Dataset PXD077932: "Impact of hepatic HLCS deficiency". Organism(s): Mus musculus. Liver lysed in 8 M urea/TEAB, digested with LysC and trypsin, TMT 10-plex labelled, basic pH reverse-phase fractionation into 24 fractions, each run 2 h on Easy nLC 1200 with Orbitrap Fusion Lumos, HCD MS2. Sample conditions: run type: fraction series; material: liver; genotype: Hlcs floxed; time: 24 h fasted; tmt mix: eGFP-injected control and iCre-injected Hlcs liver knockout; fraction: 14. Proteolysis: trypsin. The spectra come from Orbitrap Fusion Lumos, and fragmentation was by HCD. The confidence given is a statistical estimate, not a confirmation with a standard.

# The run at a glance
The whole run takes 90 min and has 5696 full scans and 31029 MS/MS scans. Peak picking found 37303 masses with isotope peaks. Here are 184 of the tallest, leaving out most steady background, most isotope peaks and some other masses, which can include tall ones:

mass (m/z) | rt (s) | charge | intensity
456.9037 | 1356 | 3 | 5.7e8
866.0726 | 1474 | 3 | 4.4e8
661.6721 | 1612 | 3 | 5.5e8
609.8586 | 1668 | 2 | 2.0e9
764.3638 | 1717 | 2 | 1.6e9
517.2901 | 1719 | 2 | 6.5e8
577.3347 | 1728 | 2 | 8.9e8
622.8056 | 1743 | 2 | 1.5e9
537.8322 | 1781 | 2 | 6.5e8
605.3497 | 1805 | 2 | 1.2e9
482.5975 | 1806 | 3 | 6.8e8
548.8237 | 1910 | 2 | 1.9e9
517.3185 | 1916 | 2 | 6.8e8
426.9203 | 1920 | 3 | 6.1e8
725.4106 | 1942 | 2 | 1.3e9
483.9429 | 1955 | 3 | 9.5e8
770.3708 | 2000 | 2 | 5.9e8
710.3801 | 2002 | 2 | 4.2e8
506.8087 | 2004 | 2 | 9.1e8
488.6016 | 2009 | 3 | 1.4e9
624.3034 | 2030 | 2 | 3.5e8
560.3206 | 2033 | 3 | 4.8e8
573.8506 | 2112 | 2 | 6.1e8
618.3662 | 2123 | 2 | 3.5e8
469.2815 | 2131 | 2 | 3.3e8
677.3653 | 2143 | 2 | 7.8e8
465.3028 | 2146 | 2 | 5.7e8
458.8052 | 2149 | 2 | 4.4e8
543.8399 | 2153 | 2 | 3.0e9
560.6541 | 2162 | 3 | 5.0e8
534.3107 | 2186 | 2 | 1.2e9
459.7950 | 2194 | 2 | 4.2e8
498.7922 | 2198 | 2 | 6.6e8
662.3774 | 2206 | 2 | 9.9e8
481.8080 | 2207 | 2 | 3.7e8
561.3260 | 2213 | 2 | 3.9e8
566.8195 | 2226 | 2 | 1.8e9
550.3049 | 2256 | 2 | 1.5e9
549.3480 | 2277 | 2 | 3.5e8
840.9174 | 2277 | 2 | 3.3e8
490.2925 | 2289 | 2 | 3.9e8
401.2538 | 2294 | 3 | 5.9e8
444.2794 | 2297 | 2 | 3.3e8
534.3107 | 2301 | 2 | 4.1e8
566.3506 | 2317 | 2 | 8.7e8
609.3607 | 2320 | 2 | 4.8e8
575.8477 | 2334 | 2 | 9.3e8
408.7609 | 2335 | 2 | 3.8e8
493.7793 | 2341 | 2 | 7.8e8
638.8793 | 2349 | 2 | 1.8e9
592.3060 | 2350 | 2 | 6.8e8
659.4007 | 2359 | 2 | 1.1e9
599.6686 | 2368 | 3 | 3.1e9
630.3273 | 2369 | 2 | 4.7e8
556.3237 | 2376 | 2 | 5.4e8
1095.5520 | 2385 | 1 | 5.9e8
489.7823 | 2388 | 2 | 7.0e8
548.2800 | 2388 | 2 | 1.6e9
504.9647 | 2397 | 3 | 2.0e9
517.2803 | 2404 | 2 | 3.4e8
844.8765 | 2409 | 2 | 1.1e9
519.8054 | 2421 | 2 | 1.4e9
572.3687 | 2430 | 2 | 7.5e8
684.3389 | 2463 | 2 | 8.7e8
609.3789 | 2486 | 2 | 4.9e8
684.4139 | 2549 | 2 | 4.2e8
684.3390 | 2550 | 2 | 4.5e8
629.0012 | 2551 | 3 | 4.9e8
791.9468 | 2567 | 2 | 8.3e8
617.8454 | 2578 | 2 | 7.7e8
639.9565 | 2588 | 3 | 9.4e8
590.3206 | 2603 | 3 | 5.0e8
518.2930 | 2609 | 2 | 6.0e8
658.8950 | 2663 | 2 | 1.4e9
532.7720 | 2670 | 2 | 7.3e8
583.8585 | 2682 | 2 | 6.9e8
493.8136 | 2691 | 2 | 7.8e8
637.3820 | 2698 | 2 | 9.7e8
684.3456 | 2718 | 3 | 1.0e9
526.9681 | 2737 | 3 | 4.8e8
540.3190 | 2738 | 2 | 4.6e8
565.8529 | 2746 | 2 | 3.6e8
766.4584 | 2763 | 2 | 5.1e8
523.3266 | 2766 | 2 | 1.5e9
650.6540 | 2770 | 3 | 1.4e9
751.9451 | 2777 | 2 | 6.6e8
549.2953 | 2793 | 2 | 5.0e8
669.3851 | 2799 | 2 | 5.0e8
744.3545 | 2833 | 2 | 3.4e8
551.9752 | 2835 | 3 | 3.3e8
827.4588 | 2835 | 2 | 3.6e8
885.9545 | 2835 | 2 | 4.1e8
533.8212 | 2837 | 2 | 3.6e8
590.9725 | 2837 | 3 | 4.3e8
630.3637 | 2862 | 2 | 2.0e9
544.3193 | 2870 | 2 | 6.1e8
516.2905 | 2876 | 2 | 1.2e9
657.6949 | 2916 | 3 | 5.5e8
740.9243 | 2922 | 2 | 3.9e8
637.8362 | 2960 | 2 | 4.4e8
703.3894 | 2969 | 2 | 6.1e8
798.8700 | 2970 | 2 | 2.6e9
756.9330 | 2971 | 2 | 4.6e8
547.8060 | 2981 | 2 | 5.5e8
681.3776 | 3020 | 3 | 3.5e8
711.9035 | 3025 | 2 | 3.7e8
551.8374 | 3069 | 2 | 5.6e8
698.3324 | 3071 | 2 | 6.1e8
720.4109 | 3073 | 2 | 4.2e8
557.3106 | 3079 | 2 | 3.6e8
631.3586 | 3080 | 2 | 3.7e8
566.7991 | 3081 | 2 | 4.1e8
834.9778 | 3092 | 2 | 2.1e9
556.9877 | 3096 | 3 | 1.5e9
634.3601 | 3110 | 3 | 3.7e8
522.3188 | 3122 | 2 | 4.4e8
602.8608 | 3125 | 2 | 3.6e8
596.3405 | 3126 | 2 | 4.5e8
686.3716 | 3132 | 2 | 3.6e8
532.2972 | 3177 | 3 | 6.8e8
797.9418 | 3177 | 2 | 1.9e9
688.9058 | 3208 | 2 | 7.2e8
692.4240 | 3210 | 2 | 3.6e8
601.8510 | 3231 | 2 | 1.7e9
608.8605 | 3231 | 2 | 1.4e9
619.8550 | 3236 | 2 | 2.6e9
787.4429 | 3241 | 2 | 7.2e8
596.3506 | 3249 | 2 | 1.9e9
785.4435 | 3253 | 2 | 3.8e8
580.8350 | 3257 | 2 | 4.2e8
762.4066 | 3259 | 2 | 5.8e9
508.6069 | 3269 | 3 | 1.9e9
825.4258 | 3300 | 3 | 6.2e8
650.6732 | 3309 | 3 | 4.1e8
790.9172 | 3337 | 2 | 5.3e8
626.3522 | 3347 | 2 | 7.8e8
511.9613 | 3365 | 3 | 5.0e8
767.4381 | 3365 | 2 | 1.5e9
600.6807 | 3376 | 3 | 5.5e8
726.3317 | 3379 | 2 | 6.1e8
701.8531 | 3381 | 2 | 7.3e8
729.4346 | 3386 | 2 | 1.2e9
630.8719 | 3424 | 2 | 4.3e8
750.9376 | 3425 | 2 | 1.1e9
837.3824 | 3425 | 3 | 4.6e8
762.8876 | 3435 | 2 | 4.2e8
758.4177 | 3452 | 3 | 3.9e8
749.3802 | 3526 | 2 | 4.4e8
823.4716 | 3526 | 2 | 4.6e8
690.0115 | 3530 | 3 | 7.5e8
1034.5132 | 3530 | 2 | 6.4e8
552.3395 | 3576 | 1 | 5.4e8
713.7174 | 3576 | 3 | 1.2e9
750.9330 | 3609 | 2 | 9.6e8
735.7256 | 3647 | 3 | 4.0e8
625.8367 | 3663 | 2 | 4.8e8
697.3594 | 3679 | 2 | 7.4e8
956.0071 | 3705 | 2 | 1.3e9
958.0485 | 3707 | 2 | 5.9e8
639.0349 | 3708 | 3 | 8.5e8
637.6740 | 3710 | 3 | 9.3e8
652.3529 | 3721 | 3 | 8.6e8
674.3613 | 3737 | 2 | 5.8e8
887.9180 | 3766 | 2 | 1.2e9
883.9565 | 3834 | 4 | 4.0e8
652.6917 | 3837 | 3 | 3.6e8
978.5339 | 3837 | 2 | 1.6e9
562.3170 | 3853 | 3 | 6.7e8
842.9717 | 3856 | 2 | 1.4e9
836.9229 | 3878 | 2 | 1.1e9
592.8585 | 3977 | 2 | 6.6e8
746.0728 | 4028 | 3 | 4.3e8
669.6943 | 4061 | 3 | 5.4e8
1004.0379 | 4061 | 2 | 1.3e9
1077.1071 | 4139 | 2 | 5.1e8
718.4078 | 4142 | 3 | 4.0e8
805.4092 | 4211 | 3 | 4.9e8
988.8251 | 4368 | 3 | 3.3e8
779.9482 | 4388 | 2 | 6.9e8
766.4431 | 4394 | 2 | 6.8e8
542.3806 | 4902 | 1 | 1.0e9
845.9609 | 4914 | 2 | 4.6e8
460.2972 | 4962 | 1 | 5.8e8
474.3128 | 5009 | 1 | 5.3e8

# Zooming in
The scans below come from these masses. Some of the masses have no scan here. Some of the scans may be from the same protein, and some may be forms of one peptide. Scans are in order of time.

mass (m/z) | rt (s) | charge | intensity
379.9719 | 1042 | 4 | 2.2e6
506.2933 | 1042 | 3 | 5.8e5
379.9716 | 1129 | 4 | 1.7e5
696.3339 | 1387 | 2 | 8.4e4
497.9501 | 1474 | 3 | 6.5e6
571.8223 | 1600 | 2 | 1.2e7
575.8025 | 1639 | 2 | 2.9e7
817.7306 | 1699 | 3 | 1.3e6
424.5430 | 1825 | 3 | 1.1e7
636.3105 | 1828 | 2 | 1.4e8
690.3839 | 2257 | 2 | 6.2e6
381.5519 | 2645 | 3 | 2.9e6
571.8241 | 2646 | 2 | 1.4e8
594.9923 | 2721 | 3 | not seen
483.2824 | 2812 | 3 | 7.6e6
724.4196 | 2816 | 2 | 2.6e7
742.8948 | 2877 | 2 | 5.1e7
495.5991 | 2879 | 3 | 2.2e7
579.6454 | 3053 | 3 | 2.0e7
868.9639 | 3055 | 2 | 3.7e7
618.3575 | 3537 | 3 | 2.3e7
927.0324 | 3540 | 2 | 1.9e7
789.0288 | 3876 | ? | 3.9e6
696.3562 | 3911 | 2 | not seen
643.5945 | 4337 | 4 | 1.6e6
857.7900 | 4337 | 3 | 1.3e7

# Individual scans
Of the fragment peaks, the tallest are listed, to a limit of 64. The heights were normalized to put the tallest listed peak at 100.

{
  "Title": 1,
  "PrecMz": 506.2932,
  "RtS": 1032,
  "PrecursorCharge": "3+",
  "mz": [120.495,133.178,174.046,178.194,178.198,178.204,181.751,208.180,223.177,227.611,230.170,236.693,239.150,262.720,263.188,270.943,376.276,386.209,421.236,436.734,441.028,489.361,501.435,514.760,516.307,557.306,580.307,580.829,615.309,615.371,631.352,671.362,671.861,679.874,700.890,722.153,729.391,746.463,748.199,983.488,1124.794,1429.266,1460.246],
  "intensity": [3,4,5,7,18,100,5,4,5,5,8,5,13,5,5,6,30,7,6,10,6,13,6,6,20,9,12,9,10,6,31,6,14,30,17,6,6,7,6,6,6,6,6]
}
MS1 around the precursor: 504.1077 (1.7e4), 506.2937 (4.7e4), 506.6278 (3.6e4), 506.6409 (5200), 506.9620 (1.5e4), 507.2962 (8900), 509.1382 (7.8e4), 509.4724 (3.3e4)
Ions assigned:
y1 +K(tmt): 376.276
y2 +I: 489.361
y4 +EQ: 746.463
y6++ +ER: 516.307
y7++ +E: 580.829
y8++ +T: 631.352
y8+++: 421.236
b5: 615.309
b6++ +R: 386.209
b8++ +EQ: 514.760
y9-NH3++: 700.890
b2-NH3: 239.150
intact tag: 230.170
What it could be:
1. VRTEEREQIK(tmt) (99%)
Source protein: Keratin, type II cytoskeletal 5 (Krt5, Q922U2) (or a close relative), a common contaminant

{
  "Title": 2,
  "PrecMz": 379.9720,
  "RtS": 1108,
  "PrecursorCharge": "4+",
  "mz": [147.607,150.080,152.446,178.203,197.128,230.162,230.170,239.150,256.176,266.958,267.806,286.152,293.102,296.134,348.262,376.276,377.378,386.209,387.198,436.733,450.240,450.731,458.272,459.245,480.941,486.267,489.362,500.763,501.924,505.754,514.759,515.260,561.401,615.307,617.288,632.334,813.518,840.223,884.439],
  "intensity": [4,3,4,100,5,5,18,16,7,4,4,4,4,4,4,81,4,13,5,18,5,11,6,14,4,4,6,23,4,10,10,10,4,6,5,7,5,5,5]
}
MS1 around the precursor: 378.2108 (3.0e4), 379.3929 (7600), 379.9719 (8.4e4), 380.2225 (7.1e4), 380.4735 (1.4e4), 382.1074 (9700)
The same neutral mass as scan 1, in a different charge state. Shared peaks include scan 1's b5, b6++, b8++, y1 and y2.
Ions assigned:
y1 +K(tmt): 376.276
y2 +I: 489.362
b2 +VR: 256.176
b4 +TE: 486.267
b5 +E: 615.307
b6++ +R: 386.209
b7++ +E: 450.731
b8++ +Q: 514.759
b2-NH3: 239.150
b8-H2O++: 505.754
a4: 458.272
RTE internal: 387.198
intact tag: 230.170
b8++ M+1: 515.260
What it could be:
1. VRTEEREQIK(tmt) (99%)
Source protein: Keratin, type II cytoskeletal 5 (Krt5, Q922U2) (or a close relative), a common contaminant

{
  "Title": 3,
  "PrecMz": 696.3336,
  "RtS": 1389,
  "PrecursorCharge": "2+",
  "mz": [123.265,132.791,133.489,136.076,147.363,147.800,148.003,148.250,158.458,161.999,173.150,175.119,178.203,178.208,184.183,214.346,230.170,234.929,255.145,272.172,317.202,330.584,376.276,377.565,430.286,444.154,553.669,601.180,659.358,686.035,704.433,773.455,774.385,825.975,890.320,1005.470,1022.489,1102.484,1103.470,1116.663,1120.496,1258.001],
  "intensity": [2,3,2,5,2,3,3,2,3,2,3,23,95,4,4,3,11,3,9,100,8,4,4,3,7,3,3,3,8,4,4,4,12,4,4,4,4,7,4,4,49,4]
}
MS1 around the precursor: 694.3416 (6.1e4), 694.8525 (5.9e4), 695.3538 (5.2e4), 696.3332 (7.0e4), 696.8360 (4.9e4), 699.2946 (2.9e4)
Ions assigned:
y1 +R: 175.119
y2 +P: 272.172
b1 +(tmt)-S: 317.202
b2 +I: 430.286
b4 +ND: 659.358
b5 +D: 774.385
b8 +GSS: 1005.470
b9 +D: 1120.496
y2-NH3: 255.145
b9-H2O: 1102.484
b9-NH3: 1103.470
intact tag: 230.170
What it could be:
1. (tmt)-SINDDGSSDPR (99%)
Source protein: Atrophin-1 (Atn1, O35126)

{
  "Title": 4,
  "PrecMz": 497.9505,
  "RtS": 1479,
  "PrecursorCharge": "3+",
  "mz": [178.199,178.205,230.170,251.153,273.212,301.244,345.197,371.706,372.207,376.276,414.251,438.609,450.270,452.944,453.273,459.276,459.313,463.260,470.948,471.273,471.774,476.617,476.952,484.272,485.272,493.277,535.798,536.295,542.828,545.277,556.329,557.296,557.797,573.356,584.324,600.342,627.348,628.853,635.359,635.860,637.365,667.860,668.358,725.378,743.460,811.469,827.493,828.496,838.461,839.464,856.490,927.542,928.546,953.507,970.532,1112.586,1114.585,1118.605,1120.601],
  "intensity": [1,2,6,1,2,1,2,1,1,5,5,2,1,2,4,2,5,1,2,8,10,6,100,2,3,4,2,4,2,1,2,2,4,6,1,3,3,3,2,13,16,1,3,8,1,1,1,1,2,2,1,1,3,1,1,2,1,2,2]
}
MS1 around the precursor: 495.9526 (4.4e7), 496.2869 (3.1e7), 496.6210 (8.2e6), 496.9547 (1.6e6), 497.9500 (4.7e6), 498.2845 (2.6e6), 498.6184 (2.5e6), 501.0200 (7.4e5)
Ions assigned:
y1 +K(tmt): 376.276
b1 +(tmt)-D: 345.197
b2++ +R: 251.153
b5++ +PSG: 371.706
b7++ +IN: 485.272
y2-CH4SO: 459.313
y3-CH4SO: 573.356
y5-CH4SO: 743.460
y7-CH4SO: 927.542
b2-NH3: 484.272
b4-NH3: 668.358
b5-NH3: 725.378
b6-NH3: 838.461
prec-CH4SO+++: 476.617
intact tag: 230.170
What it could be:
1. (tmt)-DRPSGINM(ox)K(tmt) (99%)
Source protein: Secernin-3 (Scrn3, Q3TMH2)

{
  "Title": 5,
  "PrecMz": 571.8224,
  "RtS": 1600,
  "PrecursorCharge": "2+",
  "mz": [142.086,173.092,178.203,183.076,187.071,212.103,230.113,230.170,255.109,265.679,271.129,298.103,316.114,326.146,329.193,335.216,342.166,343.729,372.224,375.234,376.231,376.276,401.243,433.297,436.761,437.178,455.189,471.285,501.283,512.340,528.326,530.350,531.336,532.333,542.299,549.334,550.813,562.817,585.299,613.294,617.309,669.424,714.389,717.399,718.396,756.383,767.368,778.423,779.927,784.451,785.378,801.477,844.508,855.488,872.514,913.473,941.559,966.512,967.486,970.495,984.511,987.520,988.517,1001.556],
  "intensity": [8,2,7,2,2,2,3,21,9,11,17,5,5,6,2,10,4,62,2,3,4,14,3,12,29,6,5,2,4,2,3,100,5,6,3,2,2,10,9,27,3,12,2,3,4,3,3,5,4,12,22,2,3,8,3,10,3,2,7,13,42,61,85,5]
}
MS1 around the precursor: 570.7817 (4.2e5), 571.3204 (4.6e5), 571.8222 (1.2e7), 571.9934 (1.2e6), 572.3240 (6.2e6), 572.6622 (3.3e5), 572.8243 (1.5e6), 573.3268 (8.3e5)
Ions assigned:
y1 +K(tmt): 376.276
y2 +G: 433.297
y3 +P: 530.350
y4++ +R: 343.729
y5 +D: 801.477
y5++: 401.243
y6 +A: 872.514
y6++: 436.761
y7 +E: 1001.556
y7++: 501.283
b1 +(ac)-V: 142.086
b2 +E: 271.129
b3 +A: 342.166
b5 +DR: 613.294
b7 +PG: 767.368
y3-H2O: 512.340
y4-NH3: 669.424
y4-NH3++: 335.216
y5-NH3: 784.451
y6-NH3: 855.488
a5: 585.299
prec-H2O++: 562.817
AD internal: 187.071
EAD-H2O internal: 298.103
EAD internal: 316.114
intact tag: 230.170
What it could be:
1. (ac)-VEADRPGK(tmt) (99%)
Source protein: RNA binding motif protein, X-linked-like-1 (Rbmxl1, Q91VM5) (or a close relative)

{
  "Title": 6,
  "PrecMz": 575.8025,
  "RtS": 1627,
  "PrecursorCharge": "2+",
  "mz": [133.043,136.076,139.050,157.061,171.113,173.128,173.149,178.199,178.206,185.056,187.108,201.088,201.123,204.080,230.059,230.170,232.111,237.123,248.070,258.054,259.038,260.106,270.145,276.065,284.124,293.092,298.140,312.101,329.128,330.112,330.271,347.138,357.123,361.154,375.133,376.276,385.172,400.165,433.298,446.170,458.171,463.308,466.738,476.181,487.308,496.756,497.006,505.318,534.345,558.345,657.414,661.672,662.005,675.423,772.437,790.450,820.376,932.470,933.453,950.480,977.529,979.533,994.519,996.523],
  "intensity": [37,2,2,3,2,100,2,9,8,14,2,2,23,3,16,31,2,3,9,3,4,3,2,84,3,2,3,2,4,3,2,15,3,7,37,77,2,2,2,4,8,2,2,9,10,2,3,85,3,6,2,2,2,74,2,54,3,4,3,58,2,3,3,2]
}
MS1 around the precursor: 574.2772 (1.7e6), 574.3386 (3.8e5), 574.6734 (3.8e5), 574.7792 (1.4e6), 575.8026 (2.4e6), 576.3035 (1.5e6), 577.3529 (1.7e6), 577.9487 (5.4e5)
Ions assigned:
y1 +K(tmt): 376.276
y2 +E: 505.318
y4 +VA: 675.423
y5 +D: 790.450
y6 +C(cam): 950.480
b2 +TV: 201.123
b3 +C(cam): 361.154
b4 +D: 476.181
y2-H2O: 487.308
y3-H2O: 558.345
y4-H2O: 657.414
y5-H2O: 772.437
y6-H2O: 932.470
y6-NH3: 933.453
y6-H2O++: 466.738
b4-H2O: 458.171
a2: 173.128
VA internal: 171.113
AE internal: 201.088
VC(cam)-CO internal: 232.111
C(cam)D-CO internal: 248.070
VC(cam) internal: 260.106
C(cam)D internal: 276.065
VC(cam)D internal: 375.133
C(cam)DVA internal: 446.170
Imm-C(cam): 133.043
intact tag: 230.170
What it could be:
1. TVC(cam)DVAEK(tmt) (98%)
Source protein: Perilipin-3 (Plin3, Q9DBG5)

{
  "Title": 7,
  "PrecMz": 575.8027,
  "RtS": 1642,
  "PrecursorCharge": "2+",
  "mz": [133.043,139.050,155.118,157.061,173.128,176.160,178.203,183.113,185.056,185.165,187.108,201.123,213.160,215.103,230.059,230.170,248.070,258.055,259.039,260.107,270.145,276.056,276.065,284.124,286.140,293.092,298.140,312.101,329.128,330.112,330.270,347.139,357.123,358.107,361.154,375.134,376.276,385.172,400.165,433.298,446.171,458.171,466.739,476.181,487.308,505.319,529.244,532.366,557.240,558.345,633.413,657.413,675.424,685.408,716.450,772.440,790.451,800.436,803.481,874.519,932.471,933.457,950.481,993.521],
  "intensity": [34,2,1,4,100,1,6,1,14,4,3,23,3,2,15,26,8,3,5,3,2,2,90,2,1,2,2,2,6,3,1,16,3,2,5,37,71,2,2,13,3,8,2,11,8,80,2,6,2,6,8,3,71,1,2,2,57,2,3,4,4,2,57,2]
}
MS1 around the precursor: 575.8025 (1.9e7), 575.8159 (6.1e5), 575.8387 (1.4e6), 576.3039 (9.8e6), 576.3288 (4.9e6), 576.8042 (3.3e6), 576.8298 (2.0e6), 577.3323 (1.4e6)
The same precursor as scan 6 and at about the same time. Shared peaks include scan 6's b2, b3, b4, y1, y2, y4, y5 and y6.
Ions assigned:
y1 +K(tmt): 376.276
y2 +E: 505.319
y4 +VA: 675.424
y5 +D: 790.451
y6 +C(cam): 950.481
b2 +TV: 201.123
b3 +C(cam): 361.154
b4 +D: 476.181
y2-H2O: 487.308
y3-H2O: 558.345
y4-H2O: 657.413
y5-H2O: 772.440
y6-H2O: 932.471
y6-NH3: 933.457
y6-H2O++: 466.739
b2-H2O: 183.113
b4-H2O: 458.171
b5-H2O: 557.240
a2: 173.128
DV-CO internal: 187.108
DV internal: 215.103
C(cam)D-CO internal: 248.070
VC(cam) internal: 260.107
C(cam)D internal: 276.065
DVA internal: 286.140
VC(cam)D internal: 375.134
C(cam)DVA internal: 446.171
Imm-C(cam): 133.043
intact tag: 230.170
What it could be:
1. TVC(cam)DVAEK(tmt) (99%)
Source protein: Perilipin-3 (Plin3, Q9DBG5)

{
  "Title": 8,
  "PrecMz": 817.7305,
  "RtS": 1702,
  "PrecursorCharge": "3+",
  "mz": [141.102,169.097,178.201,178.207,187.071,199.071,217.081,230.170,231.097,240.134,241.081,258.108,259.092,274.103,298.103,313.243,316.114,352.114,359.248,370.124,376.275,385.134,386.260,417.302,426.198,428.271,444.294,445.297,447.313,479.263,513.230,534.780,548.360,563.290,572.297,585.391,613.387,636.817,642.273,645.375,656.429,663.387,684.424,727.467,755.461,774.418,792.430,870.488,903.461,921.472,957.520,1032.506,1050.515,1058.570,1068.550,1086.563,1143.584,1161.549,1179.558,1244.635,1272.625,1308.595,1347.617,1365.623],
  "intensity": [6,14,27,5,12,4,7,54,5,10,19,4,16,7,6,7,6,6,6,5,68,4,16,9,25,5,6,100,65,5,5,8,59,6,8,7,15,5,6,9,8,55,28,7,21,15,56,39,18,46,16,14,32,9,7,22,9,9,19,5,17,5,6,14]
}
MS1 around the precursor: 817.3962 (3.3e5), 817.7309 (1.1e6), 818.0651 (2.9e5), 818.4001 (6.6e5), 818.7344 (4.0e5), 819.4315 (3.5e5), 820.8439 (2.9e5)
Ions assigned:
y1 +K(tmt): 376.275
y2 +A: 447.313
y3 +T: 548.360
y4 +D: 663.387
y5 +E: 792.430
y6 +E: 921.472
y7 +E: 1050.515
y8 +E: 1179.558
y9 +E: 1308.595
y10 +G: 1365.623
b2 +SK(tmt): 445.297
b4 +PA: 613.387
b5 +A: 684.424
b6 +A: 755.461
b7 +D: 870.488
b8 +S: 957.520
b8++: 479.263
b9 +E: 1086.563
b10 +G: 1143.584
b10++: 572.297
b11 +E: 1272.625
b11++: 636.817
y1-NH3: 359.248
y4-H2O: 645.375
y5-H2O: 774.418
y6-H2O: 903.461
y7-H2O: 1032.506
y8-H2O: 1161.549
y10-H2O: 1347.617
b2-NH3: 428.271
b9-H2O: 1068.550
b9-H2O++: 534.780
b10-H2O++: 563.290
a2: 417.302
a4: 585.391
a5: 656.429
a6: 727.467
a9: 1058.570
a11: 1244.635
PA-CO internal: 141.102
PA internal: 169.097
AD internal: 187.071
SE-H2O internal: 199.071
SE internal: 217.081
EE-CO internal: 231.097
PAA internal: 240.134
EE-H2O internal: 241.081
AAD internal: 258.108
EE internal: 259.092
ADS internal: 274.103
EGE-H2O internal: 298.103
EGE internal: 316.114
PAAAD internal: 426.198
PAAADS internal: 513.230
intact tag: 230.170
What it could be:
1. SK(tmt)PAAADSEGEEEEEDTAK(tmt) (95%)
Source protein: ATP-binding cassette sub-family F member 1 (Abcf1, Q6P542)

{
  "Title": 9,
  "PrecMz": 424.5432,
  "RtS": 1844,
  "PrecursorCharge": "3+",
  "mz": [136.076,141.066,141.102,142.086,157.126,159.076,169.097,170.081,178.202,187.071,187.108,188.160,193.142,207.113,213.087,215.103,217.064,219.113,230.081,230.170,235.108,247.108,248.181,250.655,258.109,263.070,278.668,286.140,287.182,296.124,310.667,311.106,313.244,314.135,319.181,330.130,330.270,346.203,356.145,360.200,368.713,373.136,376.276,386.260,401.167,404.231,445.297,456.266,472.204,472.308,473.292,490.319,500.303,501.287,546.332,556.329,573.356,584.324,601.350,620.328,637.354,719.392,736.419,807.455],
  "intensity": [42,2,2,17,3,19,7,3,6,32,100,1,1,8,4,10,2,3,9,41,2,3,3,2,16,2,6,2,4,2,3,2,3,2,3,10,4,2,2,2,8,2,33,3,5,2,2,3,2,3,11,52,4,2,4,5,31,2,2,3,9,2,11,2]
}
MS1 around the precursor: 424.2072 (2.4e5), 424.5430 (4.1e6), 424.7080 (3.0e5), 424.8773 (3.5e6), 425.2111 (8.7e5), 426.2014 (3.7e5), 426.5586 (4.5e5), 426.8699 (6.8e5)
Ions assigned:
y1 +K(tmt): 376.276
y2 +N: 490.319
y3 +M(ox): 637.354
y3++: 319.181
b2 +DV: 215.103
b3 +D: 330.130
b4 +A: 401.167
b5 +A: 472.204
y2-H2O: 472.308
y2-NH3: 473.292
y3-CH4SO: 573.356
y3-NH3: 620.328
y3-CH4SO++: 287.182
y3-NH3++: 310.667
y4-CH4SO: 736.419
y5-CH4SO: 807.455
a2: 187.108
DA-CO internal: 159.076
DA internal: 187.071
AY-CO internal: 207.113
AY internal: 235.108
DAA internal: 258.109
VDA internal: 286.140
YM(ox) internal: 311.106
Imm-Y: 136.076
intact tag: 230.170
What it could be:
1. DVDAAYM(ox)NK(tmt) (99%)
Source protein: Keratin, type II cytoskeletal 5 (Krt5, Q922U2) (or a close relative), a common contaminant

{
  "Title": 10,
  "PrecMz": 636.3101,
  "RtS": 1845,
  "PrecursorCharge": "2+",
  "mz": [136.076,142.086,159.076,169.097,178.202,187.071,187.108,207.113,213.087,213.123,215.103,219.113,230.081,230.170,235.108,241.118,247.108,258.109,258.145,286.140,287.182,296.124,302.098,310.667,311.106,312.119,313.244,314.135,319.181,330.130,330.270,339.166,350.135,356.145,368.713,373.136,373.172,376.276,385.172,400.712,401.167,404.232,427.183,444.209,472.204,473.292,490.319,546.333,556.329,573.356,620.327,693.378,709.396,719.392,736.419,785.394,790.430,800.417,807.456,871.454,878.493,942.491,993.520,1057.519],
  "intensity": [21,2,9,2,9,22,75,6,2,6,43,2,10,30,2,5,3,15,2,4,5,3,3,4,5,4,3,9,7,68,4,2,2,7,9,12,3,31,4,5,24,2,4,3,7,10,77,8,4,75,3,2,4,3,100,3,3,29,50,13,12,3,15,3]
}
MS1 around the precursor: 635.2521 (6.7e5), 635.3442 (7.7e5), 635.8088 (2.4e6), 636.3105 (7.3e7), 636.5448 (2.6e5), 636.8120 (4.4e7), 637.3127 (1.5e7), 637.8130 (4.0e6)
The same neutral mass as scan 9, at another charge and at about the same time. The peaks in common include that scan's b2, b3, b4, b5, y1 and y2.
Ions assigned:
y1 +K(tmt): 376.276
y2 +N: 490.319
y4 +YM(ox): 800.417
y4++: 400.712
y5 +A: 871.454
y6 +A: 942.491
y7 +D: 1057.519
b2 +DV: 215.103
b3 +D: 330.130
b4 +A: 401.167
b5 +A: 472.204
y2-NH3: 473.292
y3-CH4SO: 573.356
y3-NH3: 620.327
y4-CH4SO: 736.419
y4-CH4SO++: 368.713
y5-CH4SO: 807.456
y6-CH4SO: 878.493
y7-CH4SO: 993.520
b3-H2O: 312.119
a2: 187.108
a4: 373.172
a5: 444.209
DA-CO internal: 159.076
DA internal: 187.071
AY-CO internal: 207.113
AY internal: 235.108
DAA internal: 258.109
VDA internal: 286.140
YM(ox) internal: 311.106
Imm-Y: 136.076
intact tag: 230.170
What it could be:
1. DVDAAYM(ox)NK(tmt) (99%)
Source protein: Keratin, type II cytoskeletal 5 (Krt5, Q922U2) (or a close relative), a common contaminant

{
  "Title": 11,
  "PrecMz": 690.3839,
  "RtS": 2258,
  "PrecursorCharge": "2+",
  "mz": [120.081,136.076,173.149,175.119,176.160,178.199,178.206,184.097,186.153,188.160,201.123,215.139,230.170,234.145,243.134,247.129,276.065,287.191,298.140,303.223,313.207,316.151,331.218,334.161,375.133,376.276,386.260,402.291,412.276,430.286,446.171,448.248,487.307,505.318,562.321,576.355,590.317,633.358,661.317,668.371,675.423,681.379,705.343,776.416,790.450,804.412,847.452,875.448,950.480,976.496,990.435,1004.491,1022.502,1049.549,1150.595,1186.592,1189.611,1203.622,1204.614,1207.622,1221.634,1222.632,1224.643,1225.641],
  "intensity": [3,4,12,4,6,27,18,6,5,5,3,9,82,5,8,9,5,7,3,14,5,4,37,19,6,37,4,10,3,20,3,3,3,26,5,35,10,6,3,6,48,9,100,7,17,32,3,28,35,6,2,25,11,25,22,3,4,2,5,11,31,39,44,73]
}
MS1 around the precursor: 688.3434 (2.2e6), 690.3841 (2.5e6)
Relative to scan 7, the neutral mass is about 229.16 Da heavier. The peaks in common include scan 7's y1, y2, y4, y5 and y6. Shifted by that mass: scan 7's b2 to 430.286, b3 to 590.317, b4 to 705.343.
Ions assigned:
y1 +K(tmt): 376.276
y2 +E: 505.318
y3 +A: 576.355
y4 +V: 675.423
y5 +D: 790.450
y6 +C(cam): 950.480
y7 +V: 1049.549
b1 +(tmt)-T: 331.218
b2 +V: 430.286
b3 +C(cam): 590.317
b4 +D: 705.343
b5 +V: 804.412
b6 +A: 875.448
b7 +E: 1004.491
y2-H2O: 487.307
b2-H2O: 412.276
a1: 303.223
a2: 402.291
a3: 562.321
a5: 776.416
a6: 847.452
a7: 976.496
prec-H2O++: 681.379
C(cam)D internal: 276.065
VC(cam)D internal: 375.133
C(cam)DVA internal: 446.171
intact tag: 230.170
What it could be:
1. (tmt)-TVC(cam)DVAEK(tmt) (99%)
Source protein: Perilipin-3 (Plin3, Q9DBG5)

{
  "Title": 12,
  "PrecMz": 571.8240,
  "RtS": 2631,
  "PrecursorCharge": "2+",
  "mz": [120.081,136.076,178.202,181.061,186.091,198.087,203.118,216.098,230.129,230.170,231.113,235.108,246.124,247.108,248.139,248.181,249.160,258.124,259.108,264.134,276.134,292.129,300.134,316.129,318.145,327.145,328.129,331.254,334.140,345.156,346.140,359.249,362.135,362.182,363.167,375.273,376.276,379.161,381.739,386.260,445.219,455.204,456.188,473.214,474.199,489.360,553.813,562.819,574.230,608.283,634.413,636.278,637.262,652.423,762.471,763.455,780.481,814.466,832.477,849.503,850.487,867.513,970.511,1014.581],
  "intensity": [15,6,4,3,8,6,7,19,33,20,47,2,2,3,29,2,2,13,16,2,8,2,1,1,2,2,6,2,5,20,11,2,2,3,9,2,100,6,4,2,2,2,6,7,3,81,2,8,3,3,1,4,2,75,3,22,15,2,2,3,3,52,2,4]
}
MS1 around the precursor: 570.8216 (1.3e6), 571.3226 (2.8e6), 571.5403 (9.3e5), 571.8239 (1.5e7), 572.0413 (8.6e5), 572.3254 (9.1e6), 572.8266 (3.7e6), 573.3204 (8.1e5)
Ions assigned:
y1 +K(tmt): 376.276
y2 +I: 489.360
y3 +Y: 652.423
y4 +Q: 780.481
y5 +S: 867.513
y6 +F: 1014.581
b2 +QF: 276.134
b3 +S: 363.167
y1-NH3: 359.249
y3-H2O: 634.413
y4-H2O: 762.471
y4-NH3: 763.455
y5-H2O: 849.503
y5-NH3: 850.487
b2-H2O: 258.124
b2-NH3: 259.108
b3-H2O: 345.156
b3-NH3: 346.140
b4-H2O: 473.214
b4-NH3: 474.199
b5-H2O: 636.278
b5-NH3: 637.262
a2: 248.139
prec-H2O++: 562.819
SQ-H2O internal: 198.087
SQ internal: 216.098
FS internal: 235.108
QY-CO internal: 264.134
QY internal: 292.129
SQY internal: 379.161
Imm-F: 120.081
Imm-Y: 136.076
intact tag: 230.170
What it could be:
1. QFSQYIK(tmt) (99%)
Source protein: Large ribosomal subunit protein uL18 (Rpl5, P47962)

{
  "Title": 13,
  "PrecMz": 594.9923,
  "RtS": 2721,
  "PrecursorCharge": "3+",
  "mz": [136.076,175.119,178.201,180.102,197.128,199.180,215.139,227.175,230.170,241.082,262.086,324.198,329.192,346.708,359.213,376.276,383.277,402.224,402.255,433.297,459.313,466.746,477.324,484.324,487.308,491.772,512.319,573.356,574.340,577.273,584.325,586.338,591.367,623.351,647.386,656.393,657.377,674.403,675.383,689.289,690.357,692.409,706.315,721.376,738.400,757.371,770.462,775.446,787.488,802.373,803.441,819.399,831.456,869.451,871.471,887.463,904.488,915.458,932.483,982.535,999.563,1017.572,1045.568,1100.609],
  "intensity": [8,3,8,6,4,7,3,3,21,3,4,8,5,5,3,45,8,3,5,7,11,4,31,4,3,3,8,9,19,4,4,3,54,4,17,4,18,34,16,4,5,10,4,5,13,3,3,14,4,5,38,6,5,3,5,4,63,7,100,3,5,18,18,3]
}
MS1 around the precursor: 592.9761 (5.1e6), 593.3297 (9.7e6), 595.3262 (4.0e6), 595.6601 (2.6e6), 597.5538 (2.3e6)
Ions assigned:
y1 +K(tmt): 376.276
y2 +T: 477.324
y3 +N: 591.367
y4 +M(ox): 738.400
b2 +LL: 227.175
b3 +R: 383.277
b4 +E: 512.319
b5 +Y: 675.383
b6 +Q: 803.441
b6++: 402.224
b7 +E: 932.483
b7++: 466.746
b8 +L: 1045.568
y2-H2O: 459.313
y3-H2O: 573.356
y3-NH3: 574.340
y4-CH4SO: 674.403
y4-NH3: 721.376
y5-CH4SO: 787.488
b5-H2O: 657.377
b5-H2O++: 329.192
b7-NH3: 915.458
a2: 199.180
a4: 484.324
a5: 647.386
a6: 775.446
a7: 904.488
a8: 1017.572
M(ox)N internal: 262.086
REYQ internal: 577.273
Imm-Y: 136.076
intact tag: 230.170
What it could be:
1. LLREYQELM(ox)NTK(tmt) (99%)
Source protein: Keratin, type II cytoskeletal 5 (Krt5, Q922U2) (or a close relative), a common contaminant

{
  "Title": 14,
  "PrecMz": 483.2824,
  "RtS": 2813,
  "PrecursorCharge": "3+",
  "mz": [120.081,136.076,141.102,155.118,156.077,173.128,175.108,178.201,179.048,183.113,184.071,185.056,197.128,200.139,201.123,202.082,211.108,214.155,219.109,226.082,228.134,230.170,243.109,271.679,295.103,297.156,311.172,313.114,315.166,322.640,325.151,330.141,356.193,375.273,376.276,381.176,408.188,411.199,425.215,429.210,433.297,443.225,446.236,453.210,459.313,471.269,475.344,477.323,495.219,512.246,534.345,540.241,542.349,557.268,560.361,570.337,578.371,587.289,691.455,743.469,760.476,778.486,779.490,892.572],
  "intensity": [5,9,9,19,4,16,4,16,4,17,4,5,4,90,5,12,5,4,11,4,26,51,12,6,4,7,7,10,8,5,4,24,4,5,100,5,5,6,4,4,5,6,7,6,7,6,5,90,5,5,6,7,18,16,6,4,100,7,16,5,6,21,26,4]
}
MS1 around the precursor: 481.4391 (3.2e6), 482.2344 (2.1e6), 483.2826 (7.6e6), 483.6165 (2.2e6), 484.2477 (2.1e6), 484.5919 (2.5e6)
Ions assigned:
y1 +K(tmt): 376.276
y2 +T: 477.323
y3 +T: 578.371
y4 +I: 691.455
y5 +S: 778.486
b2 +NI: 228.134
b3 +S: 315.166
b4 +N: 429.210
b5 +Q: 557.268
y2-H2O: 459.313
y3-H2O: 560.361
y5-H2O: 760.476
b2-NH3: 211.108
b3-H2O: 297.156
b4-H2O: 411.199
b5-NH3: 540.241
a2: 200.139
IS-CO internal: 173.128
IS-H2O internal: 183.113
SN-H2O internal: 184.071
IS internal: 201.123
SN internal: 202.082
NQ internal: 243.109
SNQ internal: 330.141
NQL internal: 356.193
ISNQ internal: 443.225
intact tag: 230.170
What it could be:
1. NISNQLSITTK(tmt) (99%)
Source protein: Secernin-3 (Scrn3, Q3TMH2)

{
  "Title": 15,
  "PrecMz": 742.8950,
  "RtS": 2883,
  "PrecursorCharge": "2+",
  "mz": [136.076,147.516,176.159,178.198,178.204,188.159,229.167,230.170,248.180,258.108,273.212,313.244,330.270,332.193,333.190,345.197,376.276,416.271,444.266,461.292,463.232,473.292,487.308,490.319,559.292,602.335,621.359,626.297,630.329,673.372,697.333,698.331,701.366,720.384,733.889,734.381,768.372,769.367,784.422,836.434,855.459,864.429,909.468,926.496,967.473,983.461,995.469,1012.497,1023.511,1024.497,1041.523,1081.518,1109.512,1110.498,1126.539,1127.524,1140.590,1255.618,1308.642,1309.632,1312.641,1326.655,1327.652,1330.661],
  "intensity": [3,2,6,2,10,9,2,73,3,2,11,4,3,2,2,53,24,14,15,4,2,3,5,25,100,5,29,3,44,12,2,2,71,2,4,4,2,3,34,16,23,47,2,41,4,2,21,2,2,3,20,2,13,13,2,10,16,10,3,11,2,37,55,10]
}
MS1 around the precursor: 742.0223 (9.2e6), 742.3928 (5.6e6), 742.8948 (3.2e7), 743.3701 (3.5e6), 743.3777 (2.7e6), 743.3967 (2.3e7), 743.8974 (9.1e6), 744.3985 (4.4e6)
Ions assigned:
y1 +K(tmt): 376.276
y2 +N: 490.319
y3 +M: 621.359
y4 +Y: 784.422
y5 +A: 855.459
y6 +A: 926.496
y7 +D: 1041.523
y8 +V: 1140.590
b1 +(tmt)-D: 345.197
b2 +V: 444.266
b3 +D: 559.292
b4 +A: 630.329
b5 +A: 701.366
b6 +Y: 864.429
b7 +M: 995.469
b8 +N: 1109.512
y2-NH3: 473.292
y6-NH3: 909.468
y7-H2O: 1023.511
y7-NH3: 1024.497
a2: 416.271
a4: 602.335
a5: 673.372
a6: 836.434
a7: 967.473
a8: 1081.518
prec-H2O++: 733.889
prec-NH3++: 734.381
DAA internal: 258.108
Imm-Y: 136.076
intact tag: 230.170
What it could be:
1. (tmt)-DVDAAYMNK(tmt) (99%)
Source protein: Keratin, type II cytoskeletal 5 (Krt5, Q922U2) (or a close relative), a common contaminant

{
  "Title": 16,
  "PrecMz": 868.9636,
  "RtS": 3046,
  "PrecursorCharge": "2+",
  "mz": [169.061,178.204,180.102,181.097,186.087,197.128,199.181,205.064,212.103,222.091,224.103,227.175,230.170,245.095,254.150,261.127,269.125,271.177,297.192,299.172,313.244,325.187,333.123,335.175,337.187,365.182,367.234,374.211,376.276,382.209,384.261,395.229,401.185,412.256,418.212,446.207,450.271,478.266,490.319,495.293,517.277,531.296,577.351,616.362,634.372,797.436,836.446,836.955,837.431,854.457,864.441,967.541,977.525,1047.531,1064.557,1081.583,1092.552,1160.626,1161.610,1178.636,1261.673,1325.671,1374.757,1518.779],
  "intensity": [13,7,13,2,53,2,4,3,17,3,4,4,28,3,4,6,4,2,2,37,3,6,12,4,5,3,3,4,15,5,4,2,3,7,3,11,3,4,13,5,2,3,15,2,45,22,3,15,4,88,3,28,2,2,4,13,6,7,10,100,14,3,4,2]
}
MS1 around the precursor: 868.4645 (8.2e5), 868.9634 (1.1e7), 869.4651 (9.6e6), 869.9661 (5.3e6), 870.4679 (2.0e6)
Ions assigned:
y1 +K(tmt): 376.276
y2 +N: 490.319
y3 +S: 577.351
y4 +G: 634.372
y5 +Y: 797.436
y6 +G: 854.457
y7 +I: 967.541
y8 +N: 1081.583
y9 +P: 1178.636
y10 +M(ox): 1325.671
b2 +GQ: 186.087
b3 +I: 299.172
b4 +L: 412.256
y4-H2O: 616.362
y6-H2O: 836.446
y6-NH3: 837.431
y8-NH3: 1064.557
y9-H2O: 1160.626
y9-NH3: 1161.610
y10-CH4SO: 1261.673
y11-CH4SO: 1374.757
b2-NH3: 169.061
b4-NH3: 395.229
b5-CH4SO: 495.293
a3: 271.177
a4: 384.261
IL-CO internal: 199.181
PN internal: 212.103
IL internal: 227.175
M(ox)P internal: 245.095
LM(ox) internal: 261.127
PNI internal: 325.187
ILM(ox) internal: 374.211
PNIG internal: 382.209
intact tag: 230.170
What it could be:
1. GQILM(ox)PNIGYGSNK(tmt) (99%)
Source protein: Large ribosomal subunit protein eL32 (Rpl32, P62911)

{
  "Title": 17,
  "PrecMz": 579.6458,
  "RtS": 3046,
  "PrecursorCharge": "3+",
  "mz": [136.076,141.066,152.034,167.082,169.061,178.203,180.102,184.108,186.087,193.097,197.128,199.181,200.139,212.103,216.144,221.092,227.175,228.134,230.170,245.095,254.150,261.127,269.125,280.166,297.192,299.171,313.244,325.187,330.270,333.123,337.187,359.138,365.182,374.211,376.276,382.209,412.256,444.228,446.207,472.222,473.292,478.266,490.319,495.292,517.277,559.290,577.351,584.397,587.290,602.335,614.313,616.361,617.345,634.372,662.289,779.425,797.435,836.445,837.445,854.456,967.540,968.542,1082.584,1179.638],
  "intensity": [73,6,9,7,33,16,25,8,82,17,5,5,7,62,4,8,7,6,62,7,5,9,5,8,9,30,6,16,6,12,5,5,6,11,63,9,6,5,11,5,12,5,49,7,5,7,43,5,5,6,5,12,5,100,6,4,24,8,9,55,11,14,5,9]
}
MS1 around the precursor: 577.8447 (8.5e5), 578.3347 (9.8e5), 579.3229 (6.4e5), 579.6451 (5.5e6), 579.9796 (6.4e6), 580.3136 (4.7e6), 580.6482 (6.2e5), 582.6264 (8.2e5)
Same neutral mass as scan 16, at another charge and at about the same time. The peaks in common include scan 16's b4, y1, y2, y3, y4, y5, y6 and y7.
Ions assigned:
y1 +K(tmt): 376.276
y2 +N: 490.319
y3 +S: 577.351
y4 +G: 634.372
y5 +Y: 797.435
y6 +G: 854.456
y7 +I: 967.540
b2 +GQ: 186.087
b3 +I: 299.171
b4 +L: 412.256
b5 +M(ox): 559.290
y2-NH3: 473.292
y4-H2O: 616.361
y4-NH3: 617.345
y5-H2O: 779.425
y6-H2O: 836.445
b2-NH3: 169.061
b5-CH4SO: 495.292
PN-CO internal: 184.108
GY-CO internal: 193.097
IL-CO internal: 199.181
NI-CO internal: 200.139
PN internal: 212.103
GY internal: 221.092
IL internal: 227.175
NI internal: 228.134
M(ox)P internal: 245.095
LM(ox) internal: 261.127
PNI internal: 325.187
M(ox)PN internal: 359.138
ILM(ox) internal: 374.211
PNIG internal: 382.209
LM(ox)PN internal: 472.222
Imm-Y: 136.076
intact tag: 230.170
What it could be:
1. GQILM(ox)PNIGYGSNK(tmt) (99%)
Source protein: Large ribosomal subunit protein eL32 (Rpl32, P62911)

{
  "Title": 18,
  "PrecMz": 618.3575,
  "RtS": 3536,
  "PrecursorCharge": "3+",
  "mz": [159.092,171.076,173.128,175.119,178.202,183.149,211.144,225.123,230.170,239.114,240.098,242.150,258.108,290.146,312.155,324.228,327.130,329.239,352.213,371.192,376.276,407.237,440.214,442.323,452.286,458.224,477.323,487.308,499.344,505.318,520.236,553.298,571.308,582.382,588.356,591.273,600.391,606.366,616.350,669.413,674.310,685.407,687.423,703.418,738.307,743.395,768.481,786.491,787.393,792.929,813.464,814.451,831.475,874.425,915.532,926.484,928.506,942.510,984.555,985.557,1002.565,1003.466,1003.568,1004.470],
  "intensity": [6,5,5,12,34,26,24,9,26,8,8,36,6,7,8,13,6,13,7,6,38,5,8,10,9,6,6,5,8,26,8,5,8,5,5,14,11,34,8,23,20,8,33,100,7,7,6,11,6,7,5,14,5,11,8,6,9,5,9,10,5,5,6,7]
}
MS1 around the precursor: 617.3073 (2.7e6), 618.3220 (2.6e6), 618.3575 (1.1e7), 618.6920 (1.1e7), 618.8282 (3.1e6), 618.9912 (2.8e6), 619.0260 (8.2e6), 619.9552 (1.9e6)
Ions assigned:
y1 +K(tmt): 376.276
y2 +E: 505.318
y3 +T: 606.366
y4 +P: 703.418
y4++: 352.213
y5 +Q: 831.475
b2 +LQ: 242.150
b3 +E: 371.192
b4 +S: 458.224
b5 +L: 571.308
y2-H2O: 487.308
y3-H2O: 588.356
y4-H2O: 685.407
y5-H2O: 813.464
y5-NH3: 814.451
y5-H2O++: 407.237
y6-NH3: 942.510
b2-NH3: 225.123
b4-H2O: 440.214
b5-H2O: 553.298
LP-CO internal: 183.149
LP internal: 211.144
QE-H2O internal: 240.098
QE internal: 258.108
LPI internal: 324.228
PILQ internal: 452.286
intact tag: 230.170
What it could be:
1. LQESLPILQQPTEK(tmt) (99%)
Source protein: Perilipin-3 (Plin3, Q9DBG5)

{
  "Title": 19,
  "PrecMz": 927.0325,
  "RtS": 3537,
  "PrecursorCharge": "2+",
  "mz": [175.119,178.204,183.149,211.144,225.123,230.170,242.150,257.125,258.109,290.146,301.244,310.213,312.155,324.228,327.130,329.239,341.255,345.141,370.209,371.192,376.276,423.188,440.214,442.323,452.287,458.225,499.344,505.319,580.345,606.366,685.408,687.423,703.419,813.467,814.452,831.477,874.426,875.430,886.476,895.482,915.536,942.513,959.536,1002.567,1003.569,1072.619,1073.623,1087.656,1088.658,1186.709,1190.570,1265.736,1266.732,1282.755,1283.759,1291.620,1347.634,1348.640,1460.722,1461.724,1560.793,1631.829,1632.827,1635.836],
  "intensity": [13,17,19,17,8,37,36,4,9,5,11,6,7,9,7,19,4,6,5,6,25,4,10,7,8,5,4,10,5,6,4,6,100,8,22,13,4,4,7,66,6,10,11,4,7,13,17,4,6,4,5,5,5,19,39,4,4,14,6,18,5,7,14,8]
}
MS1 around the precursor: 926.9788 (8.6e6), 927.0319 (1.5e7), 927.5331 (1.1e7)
The same neutral mass as scan 18, in a different charge state and at about the same time. The peaks in common include scan 18's b2, b3, b4, y1, y2, y3, y4 and y5.
Ions assigned:
y1 +K(tmt): 376.276
y2 +E: 505.319
y3 +T: 606.366
y4 +P: 703.419
y5 +Q: 831.477
y6 +Q: 959.536
y7 +L: 1072.619
y9 +PI: 1282.755
b2 +LQ: 242.150
b3 +E: 371.192
b4 +S: 458.225
y4-H2O: 685.408
y5-H2O: 813.467
y5-NH3: 814.452
y6-NH3: 942.513
y9-NH3: 1265.736
b2-NH3: 225.123
b4-H2O: 440.214
LPI internal: 324.228
QES-H2O internal: 327.130
QES internal: 345.141
LQQ internal: 370.209
PILQ internal: 452.287
PILQQ internal: 580.345
intact tag: 230.170
y7 M+1: 1073.623
y9-NH3 M+1: 1266.732
What it could be:
1. LQESLPILQQPTEK(tmt) (99%)
Source protein: Perilipin-3 (Plin3, Q9DBG5)

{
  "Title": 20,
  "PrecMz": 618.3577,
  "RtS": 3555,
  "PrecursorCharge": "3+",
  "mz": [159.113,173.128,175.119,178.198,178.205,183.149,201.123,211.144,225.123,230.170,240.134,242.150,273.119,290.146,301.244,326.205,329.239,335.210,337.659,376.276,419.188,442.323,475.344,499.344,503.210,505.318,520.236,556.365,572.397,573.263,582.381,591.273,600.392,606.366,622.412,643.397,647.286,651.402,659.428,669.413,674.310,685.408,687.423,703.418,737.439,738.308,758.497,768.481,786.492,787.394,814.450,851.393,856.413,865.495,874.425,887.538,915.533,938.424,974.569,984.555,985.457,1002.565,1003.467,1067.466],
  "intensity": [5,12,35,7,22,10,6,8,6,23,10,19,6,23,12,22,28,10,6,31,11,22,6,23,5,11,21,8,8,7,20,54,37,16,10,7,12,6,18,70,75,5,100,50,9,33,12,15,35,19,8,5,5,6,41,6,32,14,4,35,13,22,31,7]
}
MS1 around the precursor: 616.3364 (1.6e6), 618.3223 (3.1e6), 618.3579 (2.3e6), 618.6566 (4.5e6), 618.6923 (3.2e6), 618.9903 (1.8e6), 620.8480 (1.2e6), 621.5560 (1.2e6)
Same precursor as scan 18 and at about the same time. Shared peaks include scan 18's b2, y1, y2, y3 and y4.
Ions assigned:
y1 +K(tmt): 376.276
y2 +E: 505.318
y3 +T: 606.366
y4 +P: 703.418
b2 +LQ: 242.150
y4-H2O: 685.408
y5-NH3: 814.450
b2-NH3: 225.123
intact tag: 230.170
What it could be:
1. LQESLPILQQPTEK(tmt) (90%)
Source protein: Perilipin-3 (Plin3, Q9DBG5)

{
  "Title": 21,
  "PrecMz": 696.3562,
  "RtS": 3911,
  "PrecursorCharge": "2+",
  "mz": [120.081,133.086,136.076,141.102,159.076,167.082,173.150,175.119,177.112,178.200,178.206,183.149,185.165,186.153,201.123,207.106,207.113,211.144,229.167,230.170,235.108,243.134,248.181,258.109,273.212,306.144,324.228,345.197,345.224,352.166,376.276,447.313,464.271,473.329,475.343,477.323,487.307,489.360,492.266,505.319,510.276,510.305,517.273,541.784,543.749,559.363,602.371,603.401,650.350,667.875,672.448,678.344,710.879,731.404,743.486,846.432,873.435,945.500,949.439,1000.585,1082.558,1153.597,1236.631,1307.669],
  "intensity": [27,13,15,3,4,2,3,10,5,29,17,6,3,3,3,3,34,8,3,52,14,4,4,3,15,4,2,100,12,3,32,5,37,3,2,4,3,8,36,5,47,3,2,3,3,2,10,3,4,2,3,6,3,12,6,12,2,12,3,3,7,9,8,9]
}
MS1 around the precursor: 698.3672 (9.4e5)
Ions assigned: nothing assigned
What it could be: no reliable match

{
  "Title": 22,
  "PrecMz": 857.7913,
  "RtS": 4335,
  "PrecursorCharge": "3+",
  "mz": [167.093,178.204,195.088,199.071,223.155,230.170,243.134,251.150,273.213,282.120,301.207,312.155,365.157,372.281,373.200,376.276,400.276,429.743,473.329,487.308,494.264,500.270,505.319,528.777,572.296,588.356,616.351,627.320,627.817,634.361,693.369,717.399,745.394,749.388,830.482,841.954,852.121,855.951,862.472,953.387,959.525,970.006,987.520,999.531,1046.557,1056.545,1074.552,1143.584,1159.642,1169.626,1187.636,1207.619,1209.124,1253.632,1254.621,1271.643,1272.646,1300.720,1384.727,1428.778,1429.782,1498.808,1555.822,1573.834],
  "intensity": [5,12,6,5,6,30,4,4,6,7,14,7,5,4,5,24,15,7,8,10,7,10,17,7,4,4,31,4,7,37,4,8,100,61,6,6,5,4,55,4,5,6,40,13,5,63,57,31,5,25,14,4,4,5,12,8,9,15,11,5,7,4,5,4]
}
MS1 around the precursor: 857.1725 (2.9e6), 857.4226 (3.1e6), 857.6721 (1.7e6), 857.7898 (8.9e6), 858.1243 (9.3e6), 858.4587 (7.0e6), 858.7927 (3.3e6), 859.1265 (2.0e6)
Ions assigned:
y1 +K(tmt): 376.276
y2 +E: 505.319
y3 +E: 634.361
y4 +D: 749.388
y5 +L: 862.472
y6 +H: 999.531
y6++: 500.270
y7 +G: 1056.545
y7++: 528.777
y8 +S: 1143.584
y8++: 572.296
y9 +Q: 1271.643
y10 +L: 1384.727
b1 +(tmt)-A: 301.207
b2 +V: 400.276
b3 +S: 487.308
b4 +E: 616.351
b5 +E: 745.394
b7 +IE: 987.520
b8 +S: 1074.552
b9 +I: 1187.636
b10 +L: 1300.720
b11 +Q: 1428.778
y9-H2O: 1253.632
y9-NH3: 1254.621
y9-H2O++: 627.320
y9-NH3++: 627.817
b9-H2O: 1169.626
a1: 273.213
a2: 372.281
a4: 588.356
a5: 717.399
a7: 959.525
a8: 1046.557
a9: 1159.642
prec-NH3+++: 852.121
GH-CO internal: 167.093
GH internal: 195.088
HL-CO internal: 223.155
EI internal: 243.134
HL internal: 251.150
SGH internal: 282.120
intact tag: 230.170
y9 M+1: 1272.646
b11 M+1: 1429.782
What it could be:
1. (tmt)-AVSEEIESILQSGHLDEEK(tmt) (99%)
Source protein: Secernin-3 (Scrn3, Q3TMH2)

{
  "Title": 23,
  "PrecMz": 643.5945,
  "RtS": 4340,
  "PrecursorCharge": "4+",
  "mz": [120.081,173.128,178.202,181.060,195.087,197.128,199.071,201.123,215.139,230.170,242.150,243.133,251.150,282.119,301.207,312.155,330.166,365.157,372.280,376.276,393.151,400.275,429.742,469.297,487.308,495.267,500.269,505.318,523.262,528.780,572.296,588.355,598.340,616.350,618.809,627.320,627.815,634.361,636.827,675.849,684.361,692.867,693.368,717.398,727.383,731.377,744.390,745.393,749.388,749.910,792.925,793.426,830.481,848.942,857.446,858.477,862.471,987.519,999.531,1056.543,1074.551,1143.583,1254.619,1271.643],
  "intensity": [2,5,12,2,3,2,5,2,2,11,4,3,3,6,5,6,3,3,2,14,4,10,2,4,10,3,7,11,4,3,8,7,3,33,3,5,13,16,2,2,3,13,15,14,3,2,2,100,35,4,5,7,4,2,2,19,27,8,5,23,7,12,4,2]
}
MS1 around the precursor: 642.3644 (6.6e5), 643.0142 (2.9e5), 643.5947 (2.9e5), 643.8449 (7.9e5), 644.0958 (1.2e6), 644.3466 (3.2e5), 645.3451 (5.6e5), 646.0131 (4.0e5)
The same neutral mass as scan 22, in a different charge state and at about the same time. The peaks in common include scan 22's y5, y6, y6++, y7, y7++, y8, y8++ and y9.
Ions assigned:
y1 +K(tmt): 376.276
y2 +E: 505.318
y3 +E: 634.361
y4 +D: 749.388
y5 +L: 862.471
y6 +H: 999.531
y6++: 500.269
y7 +G: 1056.543
y7++: 528.780
y8 +S: 1143.583
y8++: 572.296
y9 +Q: 1271.643
y10++ +L: 692.867
y12++ +SI: 792.925
y13++ +E: 857.446
b1 +(tmt)-A: 301.207
b2 +V: 400.275
b3 +S: 487.308
b4 +E: 616.350
b5 +E: 745.393
b6 +I: 858.477
b7 +E: 987.519
b8 +S: 1074.551
y4-H2O: 731.377
y9-NH3: 1254.619
y9-H2O++: 627.320
y9-NH3++: 627.815
b3-H2O: 469.297
b4-H2O: 598.340
b5-H2O: 727.383
a2: 372.280
a4: 588.355
a5: 717.398
a6: 830.481
SI-CO internal: 173.128
GH internal: 195.087
SI internal: 201.123
EI-CO internal: 215.139
LQ internal: 242.150
EI internal: 243.133
HL internal: 251.150
SGH internal: 282.119
IES-H2O internal: 312.155
IES internal: 330.166
intact tag: 230.170
y10++ M+1: 693.368
y12++ M+1: 793.426
What it could be:
1. (tmt)-AVSEEIESILQSGHLDEEK(tmt) (99%)
Source protein: Secernin-3 (Scrn3, Q3TMH2)

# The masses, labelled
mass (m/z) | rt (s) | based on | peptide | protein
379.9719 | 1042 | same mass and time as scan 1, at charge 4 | VRTEEREQIK(tmt) | Krt5 (or a close relative), a contaminant
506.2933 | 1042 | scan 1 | VRTEEREQIK(tmt) | Krt5 (or a close relative), a contaminant
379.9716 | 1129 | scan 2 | VRTEEREQIK(tmt) | Krt5 (or a close relative), a contaminant
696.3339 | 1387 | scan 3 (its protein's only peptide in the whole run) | (tmt)-SINDDGSSDPR | Atn1 (rests on one peptide)
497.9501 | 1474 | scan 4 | (tmt)-DRPSGINM(ox)K(tmt) | Scrn3
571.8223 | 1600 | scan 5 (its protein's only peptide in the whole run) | (ac)-VEADRPGK(tmt) | Rbmxl1 (or a close relative) (rests on one peptide)
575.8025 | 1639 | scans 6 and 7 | TVC(cam)DVAEK(tmt) | Plin3
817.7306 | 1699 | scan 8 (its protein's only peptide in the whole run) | SK(tmt)PAAADSEGEEEEEDTAK(tmt) | Abcf1 (rests on one peptide)
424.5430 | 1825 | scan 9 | DVDAAYM(ox)NK(tmt) | Krt5 (or a close relative), a contaminant
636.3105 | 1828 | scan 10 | DVDAAYM(ox)NK(tmt) | Krt5 (or a close relative), a contaminant
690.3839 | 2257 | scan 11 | (tmt)-TVC(cam)DVAEK(tmt) | Plin3
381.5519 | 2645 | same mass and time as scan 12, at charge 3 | QFSQYIK(tmt) | Rpl5
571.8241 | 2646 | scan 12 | QFSQYIK(tmt) | Rpl5
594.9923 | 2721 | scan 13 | LLREYQELM(ox)NTK(tmt) | Krt5 (or a close relative), a contaminant
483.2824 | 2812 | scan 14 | NISNQLSITTK(tmt) | Scrn3
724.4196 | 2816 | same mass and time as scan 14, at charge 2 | NISNQLSITTK(tmt) | Scrn3
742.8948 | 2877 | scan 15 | (tmt)-DVDAAYMNK(tmt) | Krt5 (or a close relative), a contaminant
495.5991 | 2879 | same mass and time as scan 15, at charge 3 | (tmt)-DVDAAYMNK(tmt) | Krt5 (or a close relative), a contaminant
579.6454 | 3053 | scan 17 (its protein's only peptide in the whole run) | GQILM(ox)PNIGYGSNK(tmt) | Rpl32 (rests on one peptide)
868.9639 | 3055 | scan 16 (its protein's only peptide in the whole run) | GQILM(ox)PNIGYGSNK(tmt) | Rpl32 (rests on one peptide)
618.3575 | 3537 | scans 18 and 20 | LQESLPILQQPTEK(tmt) | Plin3
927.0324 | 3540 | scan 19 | LQESLPILQQPTEK(tmt) | Plin3
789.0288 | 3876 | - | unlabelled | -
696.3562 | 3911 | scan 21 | unlabelled | -
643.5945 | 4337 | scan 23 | (tmt)-AVSEEIESILQSGHLDEEK(tmt) | Scrn3
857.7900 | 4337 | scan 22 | (tmt)-AVSEEIESILQSGHLDEEK(tmt) | Scrn3

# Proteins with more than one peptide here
- Scans 1, 2, 9, 10, 13 and 15: 3 peptides of Keratin, type II cytoskeletal 5 (Krt5, Q922U2), a common contaminant. These scans cover residues 158-167, 272-280 and 443-454 of its 580 residues. 2 of the peptides could also come from a close relative.
- Scans 4, 14, 22 and 23: 3 peptides of Secernin-3 (Scrn3, Q3TMH2). These scans cover residues 183-193, 263-271 and 378-396 of its 418 residues.
- Scans 6, 7, 11, 18, 19 and 20: 2 peptides of Perilipin-3 (Plin3, Q9DBG5). These scans cover residues 58-65 and 103-116 of its 437 residues.